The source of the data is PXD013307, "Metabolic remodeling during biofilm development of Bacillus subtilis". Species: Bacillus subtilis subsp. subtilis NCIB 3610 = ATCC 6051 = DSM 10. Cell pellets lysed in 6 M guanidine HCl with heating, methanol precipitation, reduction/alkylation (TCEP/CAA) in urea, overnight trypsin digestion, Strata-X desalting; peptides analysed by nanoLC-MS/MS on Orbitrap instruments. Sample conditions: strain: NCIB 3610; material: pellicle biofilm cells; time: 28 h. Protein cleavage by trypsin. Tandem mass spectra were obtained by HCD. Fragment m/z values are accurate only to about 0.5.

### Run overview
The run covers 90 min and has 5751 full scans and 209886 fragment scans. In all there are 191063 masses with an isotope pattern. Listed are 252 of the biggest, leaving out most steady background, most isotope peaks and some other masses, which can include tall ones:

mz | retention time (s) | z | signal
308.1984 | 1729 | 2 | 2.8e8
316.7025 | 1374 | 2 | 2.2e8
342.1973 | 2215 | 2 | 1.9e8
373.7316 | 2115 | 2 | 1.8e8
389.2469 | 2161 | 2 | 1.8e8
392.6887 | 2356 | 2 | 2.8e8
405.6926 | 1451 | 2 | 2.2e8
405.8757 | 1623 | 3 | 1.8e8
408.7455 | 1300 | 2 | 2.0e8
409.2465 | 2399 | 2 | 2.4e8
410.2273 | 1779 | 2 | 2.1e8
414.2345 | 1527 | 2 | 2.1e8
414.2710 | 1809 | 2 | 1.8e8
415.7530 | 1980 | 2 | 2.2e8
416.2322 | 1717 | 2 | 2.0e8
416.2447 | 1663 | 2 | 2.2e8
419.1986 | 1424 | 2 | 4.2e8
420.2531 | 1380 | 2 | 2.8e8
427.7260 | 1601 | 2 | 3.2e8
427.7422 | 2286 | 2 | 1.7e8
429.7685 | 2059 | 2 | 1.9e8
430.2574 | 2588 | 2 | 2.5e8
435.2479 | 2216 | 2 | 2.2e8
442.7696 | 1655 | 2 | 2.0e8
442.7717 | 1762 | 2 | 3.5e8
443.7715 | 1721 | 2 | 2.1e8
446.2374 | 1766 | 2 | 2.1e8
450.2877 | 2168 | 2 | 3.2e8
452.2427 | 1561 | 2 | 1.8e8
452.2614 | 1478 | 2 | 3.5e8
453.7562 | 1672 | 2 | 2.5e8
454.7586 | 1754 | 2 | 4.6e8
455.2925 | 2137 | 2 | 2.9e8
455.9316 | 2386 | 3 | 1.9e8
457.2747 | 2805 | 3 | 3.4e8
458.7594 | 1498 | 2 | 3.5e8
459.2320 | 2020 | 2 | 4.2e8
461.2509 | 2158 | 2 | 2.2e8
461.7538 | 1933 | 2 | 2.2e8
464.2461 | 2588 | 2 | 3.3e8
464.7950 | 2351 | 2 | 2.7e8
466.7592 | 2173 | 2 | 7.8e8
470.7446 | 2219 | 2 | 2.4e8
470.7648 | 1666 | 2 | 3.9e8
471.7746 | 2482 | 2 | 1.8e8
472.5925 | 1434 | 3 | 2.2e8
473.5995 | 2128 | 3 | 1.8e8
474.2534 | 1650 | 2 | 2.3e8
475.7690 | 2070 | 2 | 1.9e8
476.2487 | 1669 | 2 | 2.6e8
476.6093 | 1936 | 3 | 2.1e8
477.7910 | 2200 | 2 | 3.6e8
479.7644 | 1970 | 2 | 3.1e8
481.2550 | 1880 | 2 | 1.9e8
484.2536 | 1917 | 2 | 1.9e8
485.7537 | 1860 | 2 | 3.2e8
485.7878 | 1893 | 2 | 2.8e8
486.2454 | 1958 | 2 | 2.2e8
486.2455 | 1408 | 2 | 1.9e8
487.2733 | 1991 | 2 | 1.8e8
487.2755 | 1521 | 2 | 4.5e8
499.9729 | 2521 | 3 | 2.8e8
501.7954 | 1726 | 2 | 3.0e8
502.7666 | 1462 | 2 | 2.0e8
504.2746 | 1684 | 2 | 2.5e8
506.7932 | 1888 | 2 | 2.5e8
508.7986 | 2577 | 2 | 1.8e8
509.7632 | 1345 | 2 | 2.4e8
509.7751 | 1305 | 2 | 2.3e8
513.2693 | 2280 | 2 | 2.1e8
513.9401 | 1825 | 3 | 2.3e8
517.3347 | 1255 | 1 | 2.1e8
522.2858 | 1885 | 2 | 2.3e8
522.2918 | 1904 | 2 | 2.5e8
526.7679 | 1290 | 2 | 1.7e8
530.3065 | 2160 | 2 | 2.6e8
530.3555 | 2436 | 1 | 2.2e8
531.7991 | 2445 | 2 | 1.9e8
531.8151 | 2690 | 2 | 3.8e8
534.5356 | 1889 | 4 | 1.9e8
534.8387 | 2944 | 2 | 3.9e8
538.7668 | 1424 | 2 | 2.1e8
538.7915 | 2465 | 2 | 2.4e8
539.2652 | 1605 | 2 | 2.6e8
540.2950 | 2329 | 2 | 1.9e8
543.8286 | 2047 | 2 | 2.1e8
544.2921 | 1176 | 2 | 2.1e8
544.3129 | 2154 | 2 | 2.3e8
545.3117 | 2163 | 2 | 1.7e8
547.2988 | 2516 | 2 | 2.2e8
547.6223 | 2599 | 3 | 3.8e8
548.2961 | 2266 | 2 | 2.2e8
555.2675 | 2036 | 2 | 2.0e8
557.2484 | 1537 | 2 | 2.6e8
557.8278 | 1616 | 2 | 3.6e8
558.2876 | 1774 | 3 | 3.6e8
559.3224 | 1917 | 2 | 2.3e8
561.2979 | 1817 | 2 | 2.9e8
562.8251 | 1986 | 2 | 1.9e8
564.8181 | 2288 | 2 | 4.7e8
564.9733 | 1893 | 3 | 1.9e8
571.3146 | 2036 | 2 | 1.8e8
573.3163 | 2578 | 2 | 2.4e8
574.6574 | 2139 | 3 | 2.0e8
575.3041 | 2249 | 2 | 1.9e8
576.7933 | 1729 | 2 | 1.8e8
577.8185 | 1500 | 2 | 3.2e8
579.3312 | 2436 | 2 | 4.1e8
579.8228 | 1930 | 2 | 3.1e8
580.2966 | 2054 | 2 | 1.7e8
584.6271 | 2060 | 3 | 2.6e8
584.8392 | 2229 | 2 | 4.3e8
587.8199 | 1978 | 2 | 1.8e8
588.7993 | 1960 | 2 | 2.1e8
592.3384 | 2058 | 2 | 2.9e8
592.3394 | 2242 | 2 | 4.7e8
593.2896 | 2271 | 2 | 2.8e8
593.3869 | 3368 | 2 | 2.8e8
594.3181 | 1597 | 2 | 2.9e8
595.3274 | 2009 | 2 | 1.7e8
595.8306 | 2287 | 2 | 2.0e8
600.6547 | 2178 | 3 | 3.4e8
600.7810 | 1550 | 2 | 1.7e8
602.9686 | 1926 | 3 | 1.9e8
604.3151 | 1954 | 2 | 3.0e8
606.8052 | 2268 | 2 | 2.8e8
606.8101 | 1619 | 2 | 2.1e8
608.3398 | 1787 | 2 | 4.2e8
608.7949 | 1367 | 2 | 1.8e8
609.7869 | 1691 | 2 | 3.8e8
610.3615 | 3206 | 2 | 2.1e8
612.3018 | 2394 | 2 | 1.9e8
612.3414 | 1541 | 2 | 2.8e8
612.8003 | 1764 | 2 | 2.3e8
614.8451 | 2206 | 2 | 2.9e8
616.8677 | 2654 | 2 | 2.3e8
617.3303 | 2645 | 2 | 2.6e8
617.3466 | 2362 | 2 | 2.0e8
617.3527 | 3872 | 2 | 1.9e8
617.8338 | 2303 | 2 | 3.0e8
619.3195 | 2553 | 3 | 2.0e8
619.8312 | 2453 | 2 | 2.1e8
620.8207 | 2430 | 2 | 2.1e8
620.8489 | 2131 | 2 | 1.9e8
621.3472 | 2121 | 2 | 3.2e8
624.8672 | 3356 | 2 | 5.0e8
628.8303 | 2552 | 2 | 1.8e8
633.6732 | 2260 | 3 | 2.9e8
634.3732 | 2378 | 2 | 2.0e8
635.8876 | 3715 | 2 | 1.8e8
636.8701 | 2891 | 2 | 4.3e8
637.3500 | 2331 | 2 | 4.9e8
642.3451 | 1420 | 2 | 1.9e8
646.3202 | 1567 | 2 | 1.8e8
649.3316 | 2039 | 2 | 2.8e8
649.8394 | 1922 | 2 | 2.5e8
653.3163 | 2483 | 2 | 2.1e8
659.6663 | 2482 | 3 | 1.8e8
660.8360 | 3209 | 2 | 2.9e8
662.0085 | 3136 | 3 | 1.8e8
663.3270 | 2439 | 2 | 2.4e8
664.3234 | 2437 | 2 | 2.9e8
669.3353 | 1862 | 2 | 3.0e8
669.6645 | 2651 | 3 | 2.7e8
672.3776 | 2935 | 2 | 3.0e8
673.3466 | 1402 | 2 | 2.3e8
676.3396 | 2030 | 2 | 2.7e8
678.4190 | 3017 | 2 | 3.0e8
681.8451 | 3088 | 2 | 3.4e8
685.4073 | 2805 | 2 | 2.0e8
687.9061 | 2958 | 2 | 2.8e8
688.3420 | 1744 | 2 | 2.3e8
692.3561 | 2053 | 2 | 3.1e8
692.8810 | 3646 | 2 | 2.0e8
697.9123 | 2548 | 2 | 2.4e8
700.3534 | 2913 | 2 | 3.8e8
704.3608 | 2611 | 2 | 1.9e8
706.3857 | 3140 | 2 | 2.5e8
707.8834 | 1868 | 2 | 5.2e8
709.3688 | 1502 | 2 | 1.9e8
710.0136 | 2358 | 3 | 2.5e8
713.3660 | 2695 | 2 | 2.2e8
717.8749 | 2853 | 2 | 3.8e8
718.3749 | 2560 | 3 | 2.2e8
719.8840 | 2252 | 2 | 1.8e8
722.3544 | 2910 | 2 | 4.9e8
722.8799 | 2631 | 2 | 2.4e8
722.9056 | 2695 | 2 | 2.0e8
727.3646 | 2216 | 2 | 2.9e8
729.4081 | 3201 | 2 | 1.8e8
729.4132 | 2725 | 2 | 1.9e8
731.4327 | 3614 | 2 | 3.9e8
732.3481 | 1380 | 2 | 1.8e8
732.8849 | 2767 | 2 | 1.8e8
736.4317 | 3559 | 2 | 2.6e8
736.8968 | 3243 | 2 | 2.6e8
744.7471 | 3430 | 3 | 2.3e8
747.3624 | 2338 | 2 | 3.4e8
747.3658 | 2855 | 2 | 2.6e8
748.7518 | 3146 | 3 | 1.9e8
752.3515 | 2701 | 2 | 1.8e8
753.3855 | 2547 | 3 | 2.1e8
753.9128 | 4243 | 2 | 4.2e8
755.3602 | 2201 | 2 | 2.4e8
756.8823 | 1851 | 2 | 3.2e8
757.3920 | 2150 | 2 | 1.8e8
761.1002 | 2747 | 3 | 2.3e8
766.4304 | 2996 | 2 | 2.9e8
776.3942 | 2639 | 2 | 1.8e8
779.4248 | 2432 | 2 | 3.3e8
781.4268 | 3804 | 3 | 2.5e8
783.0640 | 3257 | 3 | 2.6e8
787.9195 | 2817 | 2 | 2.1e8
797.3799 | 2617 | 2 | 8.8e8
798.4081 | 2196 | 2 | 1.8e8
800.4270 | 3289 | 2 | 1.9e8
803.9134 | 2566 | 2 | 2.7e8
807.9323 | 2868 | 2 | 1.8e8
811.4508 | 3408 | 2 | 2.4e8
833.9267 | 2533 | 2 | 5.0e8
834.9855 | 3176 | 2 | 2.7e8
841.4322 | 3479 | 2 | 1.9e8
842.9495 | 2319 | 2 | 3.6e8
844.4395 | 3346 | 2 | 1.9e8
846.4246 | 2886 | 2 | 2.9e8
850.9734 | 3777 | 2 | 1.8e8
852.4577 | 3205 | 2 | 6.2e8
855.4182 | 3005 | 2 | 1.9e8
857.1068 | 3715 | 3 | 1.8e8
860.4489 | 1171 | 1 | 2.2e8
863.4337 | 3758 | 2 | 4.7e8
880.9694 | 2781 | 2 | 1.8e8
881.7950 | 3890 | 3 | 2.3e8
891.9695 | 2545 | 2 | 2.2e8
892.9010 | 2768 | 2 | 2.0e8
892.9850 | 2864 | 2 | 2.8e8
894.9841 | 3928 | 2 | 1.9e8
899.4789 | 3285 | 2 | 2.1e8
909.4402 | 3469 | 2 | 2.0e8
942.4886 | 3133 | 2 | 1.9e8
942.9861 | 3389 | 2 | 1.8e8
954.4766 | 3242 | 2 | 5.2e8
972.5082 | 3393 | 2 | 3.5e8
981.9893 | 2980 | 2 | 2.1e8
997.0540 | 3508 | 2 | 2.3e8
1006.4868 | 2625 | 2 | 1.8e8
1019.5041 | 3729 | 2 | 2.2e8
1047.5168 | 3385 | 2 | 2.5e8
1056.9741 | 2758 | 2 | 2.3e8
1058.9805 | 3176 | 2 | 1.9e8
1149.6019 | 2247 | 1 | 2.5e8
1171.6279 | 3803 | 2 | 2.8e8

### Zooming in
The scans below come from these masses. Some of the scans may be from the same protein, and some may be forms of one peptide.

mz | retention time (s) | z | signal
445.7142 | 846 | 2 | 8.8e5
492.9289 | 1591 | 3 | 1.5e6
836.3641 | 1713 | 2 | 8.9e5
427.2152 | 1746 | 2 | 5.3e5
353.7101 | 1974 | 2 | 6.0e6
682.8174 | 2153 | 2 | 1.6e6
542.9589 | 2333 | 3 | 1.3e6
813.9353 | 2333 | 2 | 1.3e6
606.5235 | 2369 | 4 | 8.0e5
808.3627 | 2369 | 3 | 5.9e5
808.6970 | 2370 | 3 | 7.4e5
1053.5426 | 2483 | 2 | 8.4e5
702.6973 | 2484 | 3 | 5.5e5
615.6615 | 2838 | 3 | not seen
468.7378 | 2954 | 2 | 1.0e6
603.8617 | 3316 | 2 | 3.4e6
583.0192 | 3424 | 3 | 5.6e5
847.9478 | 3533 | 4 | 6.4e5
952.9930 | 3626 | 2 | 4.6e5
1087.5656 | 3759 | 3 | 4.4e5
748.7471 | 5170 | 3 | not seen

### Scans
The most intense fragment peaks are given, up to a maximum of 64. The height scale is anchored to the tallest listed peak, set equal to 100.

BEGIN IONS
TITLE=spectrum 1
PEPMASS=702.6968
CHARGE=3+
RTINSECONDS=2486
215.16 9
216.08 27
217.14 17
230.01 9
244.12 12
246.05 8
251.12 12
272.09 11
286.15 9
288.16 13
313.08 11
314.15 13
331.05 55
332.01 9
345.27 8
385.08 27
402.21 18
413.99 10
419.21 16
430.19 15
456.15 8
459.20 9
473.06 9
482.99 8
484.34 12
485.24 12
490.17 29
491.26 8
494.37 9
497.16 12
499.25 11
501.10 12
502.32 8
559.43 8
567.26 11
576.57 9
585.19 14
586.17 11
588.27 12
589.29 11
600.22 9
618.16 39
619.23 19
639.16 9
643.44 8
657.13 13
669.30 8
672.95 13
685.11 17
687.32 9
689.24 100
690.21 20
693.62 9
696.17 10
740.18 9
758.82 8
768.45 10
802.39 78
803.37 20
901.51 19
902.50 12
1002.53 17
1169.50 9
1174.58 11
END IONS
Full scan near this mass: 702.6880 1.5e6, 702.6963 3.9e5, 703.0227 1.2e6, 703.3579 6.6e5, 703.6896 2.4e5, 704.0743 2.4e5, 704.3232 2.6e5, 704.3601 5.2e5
First choice: TIENQSGQATIEFVSGPVTK (high)
Protein: Uncharacterized protein YojN (yojN, O31850)
Fragment annotation: y6 588.27, y7 687.32, y13^2 689.24, b2 215.16

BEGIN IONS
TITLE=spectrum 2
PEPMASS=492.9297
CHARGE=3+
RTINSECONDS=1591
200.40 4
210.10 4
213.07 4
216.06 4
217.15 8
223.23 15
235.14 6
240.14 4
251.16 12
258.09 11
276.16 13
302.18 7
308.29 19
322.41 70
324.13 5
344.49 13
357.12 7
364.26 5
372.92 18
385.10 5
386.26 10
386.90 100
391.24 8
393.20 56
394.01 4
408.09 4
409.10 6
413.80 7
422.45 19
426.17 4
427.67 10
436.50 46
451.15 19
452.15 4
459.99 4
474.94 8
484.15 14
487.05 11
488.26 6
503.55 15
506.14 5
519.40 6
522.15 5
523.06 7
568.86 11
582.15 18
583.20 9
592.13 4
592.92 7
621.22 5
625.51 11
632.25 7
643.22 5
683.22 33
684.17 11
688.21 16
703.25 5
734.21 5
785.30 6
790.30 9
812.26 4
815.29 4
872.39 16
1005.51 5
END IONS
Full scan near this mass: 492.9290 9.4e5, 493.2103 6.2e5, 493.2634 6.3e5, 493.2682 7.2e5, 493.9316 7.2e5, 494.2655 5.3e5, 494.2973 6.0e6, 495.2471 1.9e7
First choice: QVLMSQSALKDEK (very high)
Protein: Uncharacterized protein YojN (yojN, O31850)
Fragment annotation: y2 276.16, y3 391.24, y4 519.40, y5 632.25, y6 703.25, y7 790.30, y8^2 459.99, y9 1005.51, y9^2 503.55, y10^2 568.86, y11^2 625.51, b6^2 344.49, y2-18 258.09, b2-18 210.10, prec-18^3 487.05

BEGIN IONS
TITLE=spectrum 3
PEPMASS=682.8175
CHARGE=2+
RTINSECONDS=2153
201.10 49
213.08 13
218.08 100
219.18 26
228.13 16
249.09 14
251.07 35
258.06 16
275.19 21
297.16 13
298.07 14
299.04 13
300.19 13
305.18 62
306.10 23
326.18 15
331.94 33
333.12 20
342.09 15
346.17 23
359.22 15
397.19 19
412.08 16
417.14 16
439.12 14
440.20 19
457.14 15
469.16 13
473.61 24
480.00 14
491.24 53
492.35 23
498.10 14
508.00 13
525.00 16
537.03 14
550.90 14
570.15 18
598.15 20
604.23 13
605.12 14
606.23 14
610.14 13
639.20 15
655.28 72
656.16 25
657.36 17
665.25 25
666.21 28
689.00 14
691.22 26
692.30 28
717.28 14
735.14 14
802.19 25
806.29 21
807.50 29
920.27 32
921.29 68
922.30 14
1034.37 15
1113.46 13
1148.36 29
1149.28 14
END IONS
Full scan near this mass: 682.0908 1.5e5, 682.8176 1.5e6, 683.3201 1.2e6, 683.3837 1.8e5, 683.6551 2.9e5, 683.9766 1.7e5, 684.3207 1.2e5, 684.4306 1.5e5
First choice: GC(+57.02)NLNDSLWSAK (very high)
Protein: Homocysteine S-methyltransferase YbgG (ybgG, O31463)
Fragment annotation: y3 305.18, y4 491.24, y5 604.23, y6 691.22, y6^2 346.17, y7 806.29, y8 920.27, b3 331.94, a4 417.14, y2 or b2 218.08, y4 13C 492.35

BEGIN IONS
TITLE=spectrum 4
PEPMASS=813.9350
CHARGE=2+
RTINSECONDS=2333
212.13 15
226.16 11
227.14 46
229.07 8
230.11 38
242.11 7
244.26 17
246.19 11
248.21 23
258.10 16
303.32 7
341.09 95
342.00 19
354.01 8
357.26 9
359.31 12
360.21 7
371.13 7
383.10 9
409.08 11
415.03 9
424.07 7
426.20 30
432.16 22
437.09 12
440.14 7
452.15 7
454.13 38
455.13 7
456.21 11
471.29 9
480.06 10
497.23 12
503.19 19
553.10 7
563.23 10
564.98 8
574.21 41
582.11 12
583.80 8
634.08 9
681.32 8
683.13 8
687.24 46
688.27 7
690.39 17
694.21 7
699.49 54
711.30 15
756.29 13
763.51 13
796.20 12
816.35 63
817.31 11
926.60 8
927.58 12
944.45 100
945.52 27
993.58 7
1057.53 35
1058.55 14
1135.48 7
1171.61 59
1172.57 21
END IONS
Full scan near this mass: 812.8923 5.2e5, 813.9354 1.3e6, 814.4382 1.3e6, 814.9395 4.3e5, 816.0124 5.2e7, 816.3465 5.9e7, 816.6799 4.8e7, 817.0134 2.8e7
First choice: TKPENIQEIAAWAR (very high)
Protein: Homocysteine S-methyltransferase YbgG (ybgG, O31463)
Fragment annotation: y2 246.19, y3 432.16, y4 503.19, y5 574.21, y6 687.24, y7 816.35, y8 944.45, y9 1057.53, y10 1171.61, y12^2 699.49, y13^2 763.51, b2 230.11, b4 456.21, y2-17 229.07, b2-18 212.13, b5-17 553.10, y6 13C 688.27, y7 13C 817.31, y8 13C 945.52, y9 13C 1058.55, y10 13C 1172.57

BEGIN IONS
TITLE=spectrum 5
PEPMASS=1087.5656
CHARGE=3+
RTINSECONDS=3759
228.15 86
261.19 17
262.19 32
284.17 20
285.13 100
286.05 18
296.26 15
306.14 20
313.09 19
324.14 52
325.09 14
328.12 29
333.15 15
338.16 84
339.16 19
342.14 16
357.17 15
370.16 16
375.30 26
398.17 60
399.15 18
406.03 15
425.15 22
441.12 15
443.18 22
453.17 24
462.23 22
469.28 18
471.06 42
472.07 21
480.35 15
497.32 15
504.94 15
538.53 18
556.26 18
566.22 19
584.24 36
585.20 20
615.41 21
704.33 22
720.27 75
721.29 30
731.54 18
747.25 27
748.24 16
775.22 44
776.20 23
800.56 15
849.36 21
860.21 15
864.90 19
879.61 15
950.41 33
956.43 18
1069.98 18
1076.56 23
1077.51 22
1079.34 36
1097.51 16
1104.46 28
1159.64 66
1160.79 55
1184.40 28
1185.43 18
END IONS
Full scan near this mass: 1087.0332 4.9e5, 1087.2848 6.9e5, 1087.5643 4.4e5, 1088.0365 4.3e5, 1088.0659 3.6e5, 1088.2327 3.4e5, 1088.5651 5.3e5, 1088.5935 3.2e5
First choice: EGHFLYIDEINMAKPETLPILNGVLDYR (very high)
Protein: Uncharacterized protein YojN (yojN, O31850)
Fragment annotation: y2 338.16, y3 453.17, y4 566.22, y5^2 333.15, y10 1159.64, y14^2 800.56, y15^2 864.90, y19^2 1079.34, b3 324.14, b4 471.06, b5 584.24, b6 747.25, b9 1104.46, y6-18 704.33, b3-18 306.14, a4 443.18, a5 556.26, b6 13C 748.24, y10 13C 1160.79

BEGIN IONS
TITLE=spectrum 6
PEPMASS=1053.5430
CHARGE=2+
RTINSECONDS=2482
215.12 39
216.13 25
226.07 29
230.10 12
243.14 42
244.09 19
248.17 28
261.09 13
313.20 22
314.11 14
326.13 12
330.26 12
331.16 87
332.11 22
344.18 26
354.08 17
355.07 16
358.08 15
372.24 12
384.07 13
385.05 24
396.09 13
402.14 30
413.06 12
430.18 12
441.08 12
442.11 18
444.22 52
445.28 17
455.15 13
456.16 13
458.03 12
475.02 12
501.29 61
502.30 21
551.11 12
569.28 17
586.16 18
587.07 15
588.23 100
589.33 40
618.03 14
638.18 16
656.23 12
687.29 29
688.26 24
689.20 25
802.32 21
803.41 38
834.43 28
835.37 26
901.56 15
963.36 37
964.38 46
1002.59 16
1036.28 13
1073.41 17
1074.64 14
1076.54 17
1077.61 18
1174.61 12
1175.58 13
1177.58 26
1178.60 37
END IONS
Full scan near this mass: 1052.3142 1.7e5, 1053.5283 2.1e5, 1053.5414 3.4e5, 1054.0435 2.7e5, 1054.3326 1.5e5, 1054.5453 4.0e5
Same neutral mass as scan 1, in a different charge state and at about the same time. The peaks in common include scan 1's b2, y6 and y7.
First choice: TIENQSGQATIEFVSGPVTK (very high)
Protein: Uncharacterized protein YojN (yojN, O31850)
Fragment annotation: y2 248.17, y4 444.22, y5 501.29, y6 588.23, y7 687.29, y8 834.43, y9 963.36, y10 1076.54, y11 1177.58, b2 215.12, b3 344.18, b4 458.03, b5 586.16, y2-18 230.10, b3-18 326.13, b4-17 441.08, b5-17 569.28, b6-17 656.23, a4 430.18, y4 13C 445.28, y5 13C 502.30, y6 13C 589.33

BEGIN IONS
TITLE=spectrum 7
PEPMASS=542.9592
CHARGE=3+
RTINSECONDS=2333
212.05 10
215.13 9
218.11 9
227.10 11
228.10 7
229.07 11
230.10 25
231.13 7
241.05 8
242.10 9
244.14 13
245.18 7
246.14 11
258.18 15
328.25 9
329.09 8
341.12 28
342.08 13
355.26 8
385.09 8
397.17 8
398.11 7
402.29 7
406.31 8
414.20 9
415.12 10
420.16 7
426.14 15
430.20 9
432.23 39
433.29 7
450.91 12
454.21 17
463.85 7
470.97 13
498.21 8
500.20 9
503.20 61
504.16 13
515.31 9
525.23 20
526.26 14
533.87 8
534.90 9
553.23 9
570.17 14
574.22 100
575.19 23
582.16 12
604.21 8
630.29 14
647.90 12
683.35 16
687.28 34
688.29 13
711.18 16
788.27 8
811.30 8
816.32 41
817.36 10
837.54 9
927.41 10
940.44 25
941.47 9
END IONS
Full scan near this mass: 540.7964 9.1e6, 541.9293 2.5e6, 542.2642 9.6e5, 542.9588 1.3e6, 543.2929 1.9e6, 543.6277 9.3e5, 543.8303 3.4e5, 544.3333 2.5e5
Same neutral mass as scan 4, in a different charge state and at about the same time. The peaks in common include that scan's b2, y2, y3, y4, y5, y6 and y7.
First choice: TKPENIQEIAAWAR (very high)
Protein: Homocysteine S-methyltransferase YbgG (ybgG, O31463)
Fragment annotation: y2 246.14, y3 432.23, y4 503.20, y5 574.22, y6 687.28, y7 816.32, b2 230.10, b5 570.17, b6 683.35, b7 811.30, b7^2 406.31, b8 940.44, b8^2 470.97, y3-18 414.20, y3-17 415.12, y8-17 927.41, y8-18^2 463.85, b2-18 212.05, b5-17 553.23, b7-18^2 397.17, y2-17 or b4^2 229.07, y3 13C 433.29, y4 13C 504.16, y5 13C 575.19, y6 13C 688.29, y7 13C 817.36, b8 13C 941.47

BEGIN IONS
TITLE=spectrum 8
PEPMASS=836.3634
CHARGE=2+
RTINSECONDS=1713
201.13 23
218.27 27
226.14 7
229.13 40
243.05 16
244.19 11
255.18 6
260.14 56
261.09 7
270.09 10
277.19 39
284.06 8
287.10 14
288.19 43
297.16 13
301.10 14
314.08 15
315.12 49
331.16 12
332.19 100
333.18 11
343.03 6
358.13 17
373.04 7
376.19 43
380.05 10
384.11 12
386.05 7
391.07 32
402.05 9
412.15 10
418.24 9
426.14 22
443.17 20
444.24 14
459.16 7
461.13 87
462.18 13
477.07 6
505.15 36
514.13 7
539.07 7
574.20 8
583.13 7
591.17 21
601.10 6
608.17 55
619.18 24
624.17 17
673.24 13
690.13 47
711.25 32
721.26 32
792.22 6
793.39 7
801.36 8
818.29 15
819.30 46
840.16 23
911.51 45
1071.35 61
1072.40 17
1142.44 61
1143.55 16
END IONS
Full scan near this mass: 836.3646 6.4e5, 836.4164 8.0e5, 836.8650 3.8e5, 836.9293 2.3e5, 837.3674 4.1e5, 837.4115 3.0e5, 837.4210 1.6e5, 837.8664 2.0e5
First choice: TWNGAAC(+57.02)AESYGASAR (very high)
Protein: Homocysteine S-methyltransferase YbgG (ybgG, O31463)
Fragment annotation: y5 461.13, y6 624.17, y7 711.25, y9 911.51, y10 1071.35, y11 1142.44, b2 288.19, b3 402.05, b4 459.16, b6 601.10, y3-18 315.12, y4-18 386.05, y5-18 443.17, b2-18 270.09, b3-18 384.11, b6-18 583.13, a2 260.14, y5 13C 462.18, y10 13C 1072.40, y11 13C 1143.55

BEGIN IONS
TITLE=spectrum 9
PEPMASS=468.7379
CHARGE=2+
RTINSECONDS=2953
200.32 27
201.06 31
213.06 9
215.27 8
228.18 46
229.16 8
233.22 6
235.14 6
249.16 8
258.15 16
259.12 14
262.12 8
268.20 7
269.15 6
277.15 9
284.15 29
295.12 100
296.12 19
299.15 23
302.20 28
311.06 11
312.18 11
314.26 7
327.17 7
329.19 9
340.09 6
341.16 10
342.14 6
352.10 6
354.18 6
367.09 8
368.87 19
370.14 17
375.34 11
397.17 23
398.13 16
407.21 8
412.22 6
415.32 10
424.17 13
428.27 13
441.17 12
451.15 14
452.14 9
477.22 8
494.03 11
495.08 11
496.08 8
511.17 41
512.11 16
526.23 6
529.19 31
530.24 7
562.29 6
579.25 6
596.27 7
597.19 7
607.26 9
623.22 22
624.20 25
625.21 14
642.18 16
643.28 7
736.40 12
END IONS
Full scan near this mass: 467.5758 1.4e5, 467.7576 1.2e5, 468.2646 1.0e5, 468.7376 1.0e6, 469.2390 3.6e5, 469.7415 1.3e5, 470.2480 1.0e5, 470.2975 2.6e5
First choice: NIAETLFE (very high)
Protein: Uncharacterized protein YojN (yojN, O31850)
Fragment annotation: y2 295.12, b2 228.18, b3 299.15, b4 428.27, b5 529.19, b6 642.18, y2-18 277.15, b5-18 511.17, b5-18 13C 512.11, b5 13C 530.24, b6 13C 643.28

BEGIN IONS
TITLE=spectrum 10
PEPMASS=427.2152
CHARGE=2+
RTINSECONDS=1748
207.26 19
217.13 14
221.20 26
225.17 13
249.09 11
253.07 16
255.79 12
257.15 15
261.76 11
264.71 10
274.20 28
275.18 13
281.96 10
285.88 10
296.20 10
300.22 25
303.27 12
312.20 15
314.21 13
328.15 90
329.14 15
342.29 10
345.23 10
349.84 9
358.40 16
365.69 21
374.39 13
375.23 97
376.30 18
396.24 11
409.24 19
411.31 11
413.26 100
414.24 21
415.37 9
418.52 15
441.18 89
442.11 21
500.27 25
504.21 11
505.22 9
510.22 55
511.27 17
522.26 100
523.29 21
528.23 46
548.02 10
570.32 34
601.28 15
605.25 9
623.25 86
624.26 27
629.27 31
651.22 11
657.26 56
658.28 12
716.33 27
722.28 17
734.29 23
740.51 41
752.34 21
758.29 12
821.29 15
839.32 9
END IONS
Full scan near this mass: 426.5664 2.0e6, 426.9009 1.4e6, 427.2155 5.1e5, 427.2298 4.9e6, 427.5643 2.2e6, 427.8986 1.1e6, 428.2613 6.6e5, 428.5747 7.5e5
First choice: not identified

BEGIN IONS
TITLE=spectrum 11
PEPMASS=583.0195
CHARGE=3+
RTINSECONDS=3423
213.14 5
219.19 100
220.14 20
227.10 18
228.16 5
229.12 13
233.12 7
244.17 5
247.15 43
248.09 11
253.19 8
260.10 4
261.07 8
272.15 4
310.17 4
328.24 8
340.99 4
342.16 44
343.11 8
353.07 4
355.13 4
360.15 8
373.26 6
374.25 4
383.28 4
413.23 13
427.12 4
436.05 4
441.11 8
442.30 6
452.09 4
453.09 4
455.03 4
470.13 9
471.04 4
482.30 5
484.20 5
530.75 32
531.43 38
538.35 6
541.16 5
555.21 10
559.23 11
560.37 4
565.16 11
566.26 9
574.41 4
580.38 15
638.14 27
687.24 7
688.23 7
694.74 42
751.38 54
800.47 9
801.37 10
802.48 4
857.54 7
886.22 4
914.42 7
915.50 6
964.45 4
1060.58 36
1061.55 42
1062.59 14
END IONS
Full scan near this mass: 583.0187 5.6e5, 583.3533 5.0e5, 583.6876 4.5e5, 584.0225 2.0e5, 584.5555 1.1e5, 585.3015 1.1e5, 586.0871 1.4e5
First choice: FVIIDVPYIKGELLK (very high)
Protein: Uncharacterized protein YojN (yojN, O31850)
Fragment annotation: y2 260.10, y3 373.26, y5 559.23, y8^2 482.30, y10^2 580.38, y11^2 638.14, y12^2 694.74, y13^2 751.38, b2 247.15, b3 360.15, b14^2 801.37, b2-18 229.12, b3-18 342.16, a2 219.19, y9^2 or b9^2 530.75, y7 or y14^2 800.47, y9 or b9 1060.58, y5 13C 560.37

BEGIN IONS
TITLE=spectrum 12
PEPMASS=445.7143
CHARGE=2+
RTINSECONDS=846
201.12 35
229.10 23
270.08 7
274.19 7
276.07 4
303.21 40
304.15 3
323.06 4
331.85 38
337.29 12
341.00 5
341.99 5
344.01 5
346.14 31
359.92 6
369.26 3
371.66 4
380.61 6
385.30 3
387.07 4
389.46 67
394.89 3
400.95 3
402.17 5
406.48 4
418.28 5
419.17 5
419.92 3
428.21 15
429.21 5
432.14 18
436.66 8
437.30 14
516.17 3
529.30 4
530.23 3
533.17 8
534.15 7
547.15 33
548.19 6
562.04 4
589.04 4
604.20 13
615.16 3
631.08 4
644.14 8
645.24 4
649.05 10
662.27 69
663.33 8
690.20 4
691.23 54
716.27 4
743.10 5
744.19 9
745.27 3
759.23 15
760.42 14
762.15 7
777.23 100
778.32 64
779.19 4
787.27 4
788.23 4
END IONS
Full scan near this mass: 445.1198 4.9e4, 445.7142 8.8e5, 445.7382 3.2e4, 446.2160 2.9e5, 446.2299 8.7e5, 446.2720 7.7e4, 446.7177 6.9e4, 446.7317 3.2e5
First choice: LDDDREK (very high)
Protein: Uncharacterized protein YojN (yojN, O31850)
Fragment annotation: y2 276.07, y3 432.14, y4 547.15, y5 662.27, y5^2 331.85, y6 777.23, y6^2 389.46, b2 229.10, b3 344.01, b5 615.16, b6 744.19, y6-18 759.23, a2 201.12, a6 716.27, y4 13C 548.19, y5 13C 663.33, b6 13C 745.27, y6 13C 778.32

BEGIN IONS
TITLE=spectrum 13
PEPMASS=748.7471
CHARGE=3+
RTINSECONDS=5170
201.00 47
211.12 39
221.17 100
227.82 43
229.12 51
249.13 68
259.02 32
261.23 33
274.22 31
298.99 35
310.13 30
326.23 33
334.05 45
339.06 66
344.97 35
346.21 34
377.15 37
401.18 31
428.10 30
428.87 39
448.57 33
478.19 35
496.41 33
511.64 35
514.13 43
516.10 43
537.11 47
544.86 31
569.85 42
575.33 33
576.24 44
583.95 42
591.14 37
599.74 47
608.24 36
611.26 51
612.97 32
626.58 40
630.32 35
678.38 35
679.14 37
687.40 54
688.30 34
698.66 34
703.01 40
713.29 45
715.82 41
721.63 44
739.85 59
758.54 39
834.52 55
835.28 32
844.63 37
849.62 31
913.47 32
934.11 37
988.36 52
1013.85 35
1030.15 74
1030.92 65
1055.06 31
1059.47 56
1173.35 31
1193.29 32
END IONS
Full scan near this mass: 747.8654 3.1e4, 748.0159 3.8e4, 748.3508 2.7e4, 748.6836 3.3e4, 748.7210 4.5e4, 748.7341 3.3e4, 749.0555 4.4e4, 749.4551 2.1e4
First choice: unassigned

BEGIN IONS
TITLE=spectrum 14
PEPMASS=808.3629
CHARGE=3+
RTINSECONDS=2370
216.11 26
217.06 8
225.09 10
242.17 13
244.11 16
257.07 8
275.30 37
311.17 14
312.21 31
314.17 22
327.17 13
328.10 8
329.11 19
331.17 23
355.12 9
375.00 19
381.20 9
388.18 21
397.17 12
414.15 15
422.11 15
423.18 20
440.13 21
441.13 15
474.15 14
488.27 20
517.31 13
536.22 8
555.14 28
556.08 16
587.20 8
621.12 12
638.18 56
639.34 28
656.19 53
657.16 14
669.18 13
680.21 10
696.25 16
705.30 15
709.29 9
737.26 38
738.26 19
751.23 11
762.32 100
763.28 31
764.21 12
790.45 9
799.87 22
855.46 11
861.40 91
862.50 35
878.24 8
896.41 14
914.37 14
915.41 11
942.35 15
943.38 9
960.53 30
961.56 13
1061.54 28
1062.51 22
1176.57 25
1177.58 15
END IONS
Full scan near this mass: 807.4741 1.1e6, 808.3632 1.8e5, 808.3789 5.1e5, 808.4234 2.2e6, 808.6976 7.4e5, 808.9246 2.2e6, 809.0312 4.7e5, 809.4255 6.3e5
First choice: DGLHISDGTPAADC(+57.02)ASWLDEHR (high)
Protein: Homocysteine S-methyltransferase YbgG (ybgG, O31463)
Fragment annotation: y2 312.21, y5 669.18, y6 855.46, y7 942.35, y9^2 587.20, y11^2 680.21, y20^3 751.23, b4 423.18, b5 536.22, b9 896.41, y7 13C 943.38

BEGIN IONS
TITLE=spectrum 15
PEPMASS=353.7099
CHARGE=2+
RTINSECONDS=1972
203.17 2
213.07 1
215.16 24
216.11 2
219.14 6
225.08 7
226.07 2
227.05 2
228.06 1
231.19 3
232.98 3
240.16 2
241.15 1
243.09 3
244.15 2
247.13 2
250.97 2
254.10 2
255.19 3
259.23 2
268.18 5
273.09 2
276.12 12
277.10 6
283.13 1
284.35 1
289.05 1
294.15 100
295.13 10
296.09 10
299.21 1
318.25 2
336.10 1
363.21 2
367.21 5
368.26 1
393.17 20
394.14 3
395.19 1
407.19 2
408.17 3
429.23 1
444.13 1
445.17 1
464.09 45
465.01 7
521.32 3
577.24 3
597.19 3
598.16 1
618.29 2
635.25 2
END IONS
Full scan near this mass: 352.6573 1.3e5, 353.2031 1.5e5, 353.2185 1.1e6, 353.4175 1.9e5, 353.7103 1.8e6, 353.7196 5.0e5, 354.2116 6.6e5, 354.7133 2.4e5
First choice: unassigned

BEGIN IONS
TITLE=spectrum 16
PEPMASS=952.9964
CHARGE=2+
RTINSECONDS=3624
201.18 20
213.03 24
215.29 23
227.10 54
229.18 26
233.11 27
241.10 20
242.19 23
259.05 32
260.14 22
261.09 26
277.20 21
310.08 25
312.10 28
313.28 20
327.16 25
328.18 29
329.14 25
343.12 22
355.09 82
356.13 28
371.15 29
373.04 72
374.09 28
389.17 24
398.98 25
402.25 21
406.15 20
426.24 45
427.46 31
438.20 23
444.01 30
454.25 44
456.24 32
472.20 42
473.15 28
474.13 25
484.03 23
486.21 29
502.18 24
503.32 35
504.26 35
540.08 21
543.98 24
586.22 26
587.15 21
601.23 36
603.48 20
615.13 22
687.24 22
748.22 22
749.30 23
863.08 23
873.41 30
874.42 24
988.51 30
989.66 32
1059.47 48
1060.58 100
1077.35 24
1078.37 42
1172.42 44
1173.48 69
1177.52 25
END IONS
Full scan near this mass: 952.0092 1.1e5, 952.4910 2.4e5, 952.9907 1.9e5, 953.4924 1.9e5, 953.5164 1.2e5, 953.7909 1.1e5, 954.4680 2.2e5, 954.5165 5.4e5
First choice: not identified

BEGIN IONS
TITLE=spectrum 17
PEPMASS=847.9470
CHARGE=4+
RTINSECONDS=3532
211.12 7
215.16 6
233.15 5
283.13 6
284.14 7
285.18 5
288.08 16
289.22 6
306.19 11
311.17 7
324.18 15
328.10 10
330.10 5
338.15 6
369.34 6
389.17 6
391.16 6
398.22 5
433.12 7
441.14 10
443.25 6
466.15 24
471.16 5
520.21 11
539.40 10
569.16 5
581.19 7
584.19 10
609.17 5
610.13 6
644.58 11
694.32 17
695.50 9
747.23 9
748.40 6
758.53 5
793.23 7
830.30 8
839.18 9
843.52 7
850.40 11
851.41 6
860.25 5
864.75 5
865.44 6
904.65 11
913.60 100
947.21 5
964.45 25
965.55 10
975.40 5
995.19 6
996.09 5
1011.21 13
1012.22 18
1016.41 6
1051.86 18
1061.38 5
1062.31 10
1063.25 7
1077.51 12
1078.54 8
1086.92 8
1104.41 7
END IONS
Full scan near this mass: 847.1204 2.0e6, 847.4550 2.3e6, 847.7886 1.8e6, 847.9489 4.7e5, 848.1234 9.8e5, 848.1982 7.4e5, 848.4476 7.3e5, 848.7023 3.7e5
Relative to scan 5, the neutral mass is about 128.08 Da heavier. Shared peaks include scan 5's b3, b4, b5, b6 and b9. Shifted by that mass: that scan's y2 to 466.15 (y3 here), y3 to 581.19 (y4 here), y4 to 694.32 (y5 here).
First choice: EGHFLYIDEINMAKPETLPILNGVLDYRK (very high)
Protein: Uncharacterized protein YojN (yojN, O31850)
Fragment annotation: y3 466.15, y4 581.19, y5 694.32, y7 850.40, y8 964.45, y9 1077.51, y9^2 539.40, y11^2 644.58, b3 324.18, b4 471.16, b5 584.19, b6 747.23, b8 975.40, b9 1104.41, b10^2 609.17, b18^2 1051.86, y5 13C 695.50, b6 13C 748.40, y7 13C 851.41, y8 13C 965.55, y9 13C 1078.54

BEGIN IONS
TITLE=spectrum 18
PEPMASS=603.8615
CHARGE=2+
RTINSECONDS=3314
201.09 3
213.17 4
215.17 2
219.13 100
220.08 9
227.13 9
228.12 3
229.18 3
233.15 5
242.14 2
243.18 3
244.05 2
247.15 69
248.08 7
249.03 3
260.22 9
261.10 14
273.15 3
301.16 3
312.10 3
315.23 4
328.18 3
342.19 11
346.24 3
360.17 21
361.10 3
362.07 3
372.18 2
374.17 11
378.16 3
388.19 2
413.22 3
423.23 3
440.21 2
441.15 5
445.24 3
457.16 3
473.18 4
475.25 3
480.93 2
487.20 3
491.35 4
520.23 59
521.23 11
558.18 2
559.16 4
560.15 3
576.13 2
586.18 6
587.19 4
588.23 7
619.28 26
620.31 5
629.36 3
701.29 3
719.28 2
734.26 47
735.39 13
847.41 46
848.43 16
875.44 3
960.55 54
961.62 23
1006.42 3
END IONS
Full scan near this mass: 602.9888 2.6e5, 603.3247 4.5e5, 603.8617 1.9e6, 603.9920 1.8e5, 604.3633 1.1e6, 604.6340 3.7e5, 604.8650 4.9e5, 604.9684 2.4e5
Compared with scan 11, this peptide measures about 540.33 Da lighter. Recurring here: scan 11's b2, b3 and y2.
First choice: FVIIDVPYIK (very high)
Protein: Uncharacterized protein YojN (yojN, O31850)
Fragment annotation: y2 260.22, y3 423.23, y4 520.23, y5 619.28, y6 734.26, y7 847.41, y8 960.55, b2 247.15, b3 360.17, b4 473.18, b5 588.23, y2-18 242.14, y2-17 243.18, b3-18 342.19, a2 219.13, a4 445.24, b3 13C 361.10, y4 13C 521.23, y5 13C 620.31, y6 13C 735.39, y7 13C 848.43, y8 13C 961.62

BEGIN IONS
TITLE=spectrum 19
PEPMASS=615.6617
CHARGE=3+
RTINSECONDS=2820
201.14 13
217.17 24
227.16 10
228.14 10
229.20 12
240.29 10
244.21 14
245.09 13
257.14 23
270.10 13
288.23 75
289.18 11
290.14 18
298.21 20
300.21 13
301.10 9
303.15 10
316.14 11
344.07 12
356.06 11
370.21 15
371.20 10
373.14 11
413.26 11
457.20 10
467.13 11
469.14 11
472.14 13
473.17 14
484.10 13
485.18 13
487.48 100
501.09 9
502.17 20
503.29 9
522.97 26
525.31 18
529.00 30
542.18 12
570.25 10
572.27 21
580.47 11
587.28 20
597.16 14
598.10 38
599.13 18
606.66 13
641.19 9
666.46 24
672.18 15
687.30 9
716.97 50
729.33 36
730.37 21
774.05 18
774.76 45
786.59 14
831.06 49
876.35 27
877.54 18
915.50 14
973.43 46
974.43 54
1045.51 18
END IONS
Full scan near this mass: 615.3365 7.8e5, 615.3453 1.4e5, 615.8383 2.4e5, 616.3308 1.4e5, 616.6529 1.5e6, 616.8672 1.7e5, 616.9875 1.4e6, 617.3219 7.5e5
First choice: ALIDTC(+57.02)DLAAYIPPRR (very high)
Protein: Uncharacterized protein YojN (yojN, O31850)
Fragment annotation: y4 525.31, y9^2 529.00, y11^2 666.46, y12^2 716.97, y13^2 774.76, y14^2 831.06, b3 298.21, b4 413.26, b9 973.43, b9^2 487.48, b10^2 522.97

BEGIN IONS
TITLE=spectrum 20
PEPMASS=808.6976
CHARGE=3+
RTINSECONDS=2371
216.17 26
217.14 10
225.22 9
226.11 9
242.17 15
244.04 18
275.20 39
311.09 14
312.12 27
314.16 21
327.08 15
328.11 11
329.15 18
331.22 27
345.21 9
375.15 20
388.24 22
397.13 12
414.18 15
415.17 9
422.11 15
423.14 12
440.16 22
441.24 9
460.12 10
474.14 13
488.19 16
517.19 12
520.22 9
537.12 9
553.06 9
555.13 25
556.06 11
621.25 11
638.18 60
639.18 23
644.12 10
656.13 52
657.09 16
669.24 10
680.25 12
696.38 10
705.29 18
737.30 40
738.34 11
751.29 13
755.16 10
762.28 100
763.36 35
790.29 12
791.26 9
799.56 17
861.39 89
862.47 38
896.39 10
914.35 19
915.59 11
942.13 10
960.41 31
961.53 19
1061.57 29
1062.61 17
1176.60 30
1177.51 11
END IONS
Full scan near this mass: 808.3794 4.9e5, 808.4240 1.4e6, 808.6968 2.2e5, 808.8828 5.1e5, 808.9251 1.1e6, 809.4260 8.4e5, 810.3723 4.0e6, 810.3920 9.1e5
First choice: DGLHISDGTPAADC(+57.02)ASWLDEHR with an M+1 precursor (low) / DGLHISDGTPASDC(+57.02)AAWLDEHR with an M+1 precursor (very low)
More than one sequence is compatible with the scan.
Protein: Homocysteine S-methyltransferase YbgG (ybgG, O31463), if the peptide is right
Fragment annotation (best match): y2 312.12, y5 669.24, y11^2 680.25, y20^3 751.29, b9 896.39

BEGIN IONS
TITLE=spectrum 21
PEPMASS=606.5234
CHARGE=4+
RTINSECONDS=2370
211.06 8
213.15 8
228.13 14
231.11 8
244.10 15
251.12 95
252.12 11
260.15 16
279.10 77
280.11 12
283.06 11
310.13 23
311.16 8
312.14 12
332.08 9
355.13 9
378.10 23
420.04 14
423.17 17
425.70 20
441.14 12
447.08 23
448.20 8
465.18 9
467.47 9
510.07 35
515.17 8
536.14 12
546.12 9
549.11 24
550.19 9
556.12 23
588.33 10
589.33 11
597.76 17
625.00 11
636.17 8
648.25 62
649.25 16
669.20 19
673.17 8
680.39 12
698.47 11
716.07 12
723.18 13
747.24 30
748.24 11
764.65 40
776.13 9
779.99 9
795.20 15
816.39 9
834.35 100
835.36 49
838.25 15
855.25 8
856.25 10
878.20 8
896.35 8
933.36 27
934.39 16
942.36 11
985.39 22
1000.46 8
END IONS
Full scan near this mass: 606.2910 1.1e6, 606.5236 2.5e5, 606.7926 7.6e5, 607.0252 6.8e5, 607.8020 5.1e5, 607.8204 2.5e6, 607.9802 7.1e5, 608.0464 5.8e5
The same neutral mass as scan 14, at another charge and at about the same time. Shared peaks include scan 14's b4, b5, b9, y2, y5, y6, y7 and y11^2.
First choice: DGLHISDGTPAADC(+57.02)ASWLDEHR (moderate) / DGLHISDGTPASDC(+57.02)AAWLDEHR (very low)
More than one sequence is compatible with the scan.
Protein: Homocysteine S-methyltransferase YbgG (ybgG, O31463), if the peptide is right
Fragment annotation (best match): y2 312.14, y3 441.14, y4 556.12, y4^2 279.10, y5 669.20, y6 855.25, y7 942.36, y11^2 680.39, y12^2 716.07, y13^2 764.65, y13^3 510.07, b4 423.17, b5 536.14, b8 795.20, b9 896.35, y6-17 838.25, y15-18^2 834.35

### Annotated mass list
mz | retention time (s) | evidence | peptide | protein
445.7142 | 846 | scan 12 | LDDDREK | yojN
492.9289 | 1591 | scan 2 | QVLMSQSALKDEK | yojN
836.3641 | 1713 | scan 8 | TWNGAAC(+57.02)AESYGASAR | ybgG
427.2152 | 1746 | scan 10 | not assigned | -
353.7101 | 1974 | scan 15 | not assigned | -
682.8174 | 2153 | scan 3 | GC(+57.02)NLNDSLWSAK | ybgG
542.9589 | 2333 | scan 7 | TKPENIQEIAAWAR | ybgG
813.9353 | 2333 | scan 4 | TKPENIQEIAAWAR | ybgG
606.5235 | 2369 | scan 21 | DGLHISDGTPAADC(+57.02)ASWLDEHR (uncertain) | ybgG, if the peptide is right
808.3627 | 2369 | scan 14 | DGLHISDGTPAADC(+57.02)ASWLDEHR | ybgG
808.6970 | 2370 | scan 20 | DGLHISDGTPAADC(+57.02)ASWLDEHR with an M+1 precursor (only a guess) | ybgG, if the peptide is right
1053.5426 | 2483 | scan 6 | TIENQSGQATIEFVSGPVTK | yojN
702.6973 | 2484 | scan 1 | TIENQSGQATIEFVSGPVTK | yojN
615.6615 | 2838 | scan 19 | ALIDTC(+57.02)DLAAYIPPRR | yojN
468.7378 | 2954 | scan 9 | NIAETLFE | yojN
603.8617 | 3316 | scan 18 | FVIIDVPYIK | yojN
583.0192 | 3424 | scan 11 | FVIIDVPYIKGELLK | yojN
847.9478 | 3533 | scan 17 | EGHFLYIDEINMAKPETLPILNGVLDYRK | yojN
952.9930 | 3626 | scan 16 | not assigned | -
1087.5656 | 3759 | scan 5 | EGHFLYIDEINMAKPETLPILNGVLDYR | yojN
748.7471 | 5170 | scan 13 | not assigned | -

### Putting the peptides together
- Scans 1, 2, 5, 6, 9, 11, 12, 17, 18 and 19: 9 peptides of Uncharacterized protein YojN (yojN, O31850). These scans cover residues 112-131, 135-163, 204-231, 261-276, 286-292 and 297-304 of its 304 residues.
- Scans 3, 4, 7, 8 and 14: 4 peptides of Homocysteine S-methyltransferase YbgG (ybgG, O31463). These scans cover residues 28-39, 199-220, 266-281 and 297-310 of its 315 residues. Scans 20 and 21 may belong here too.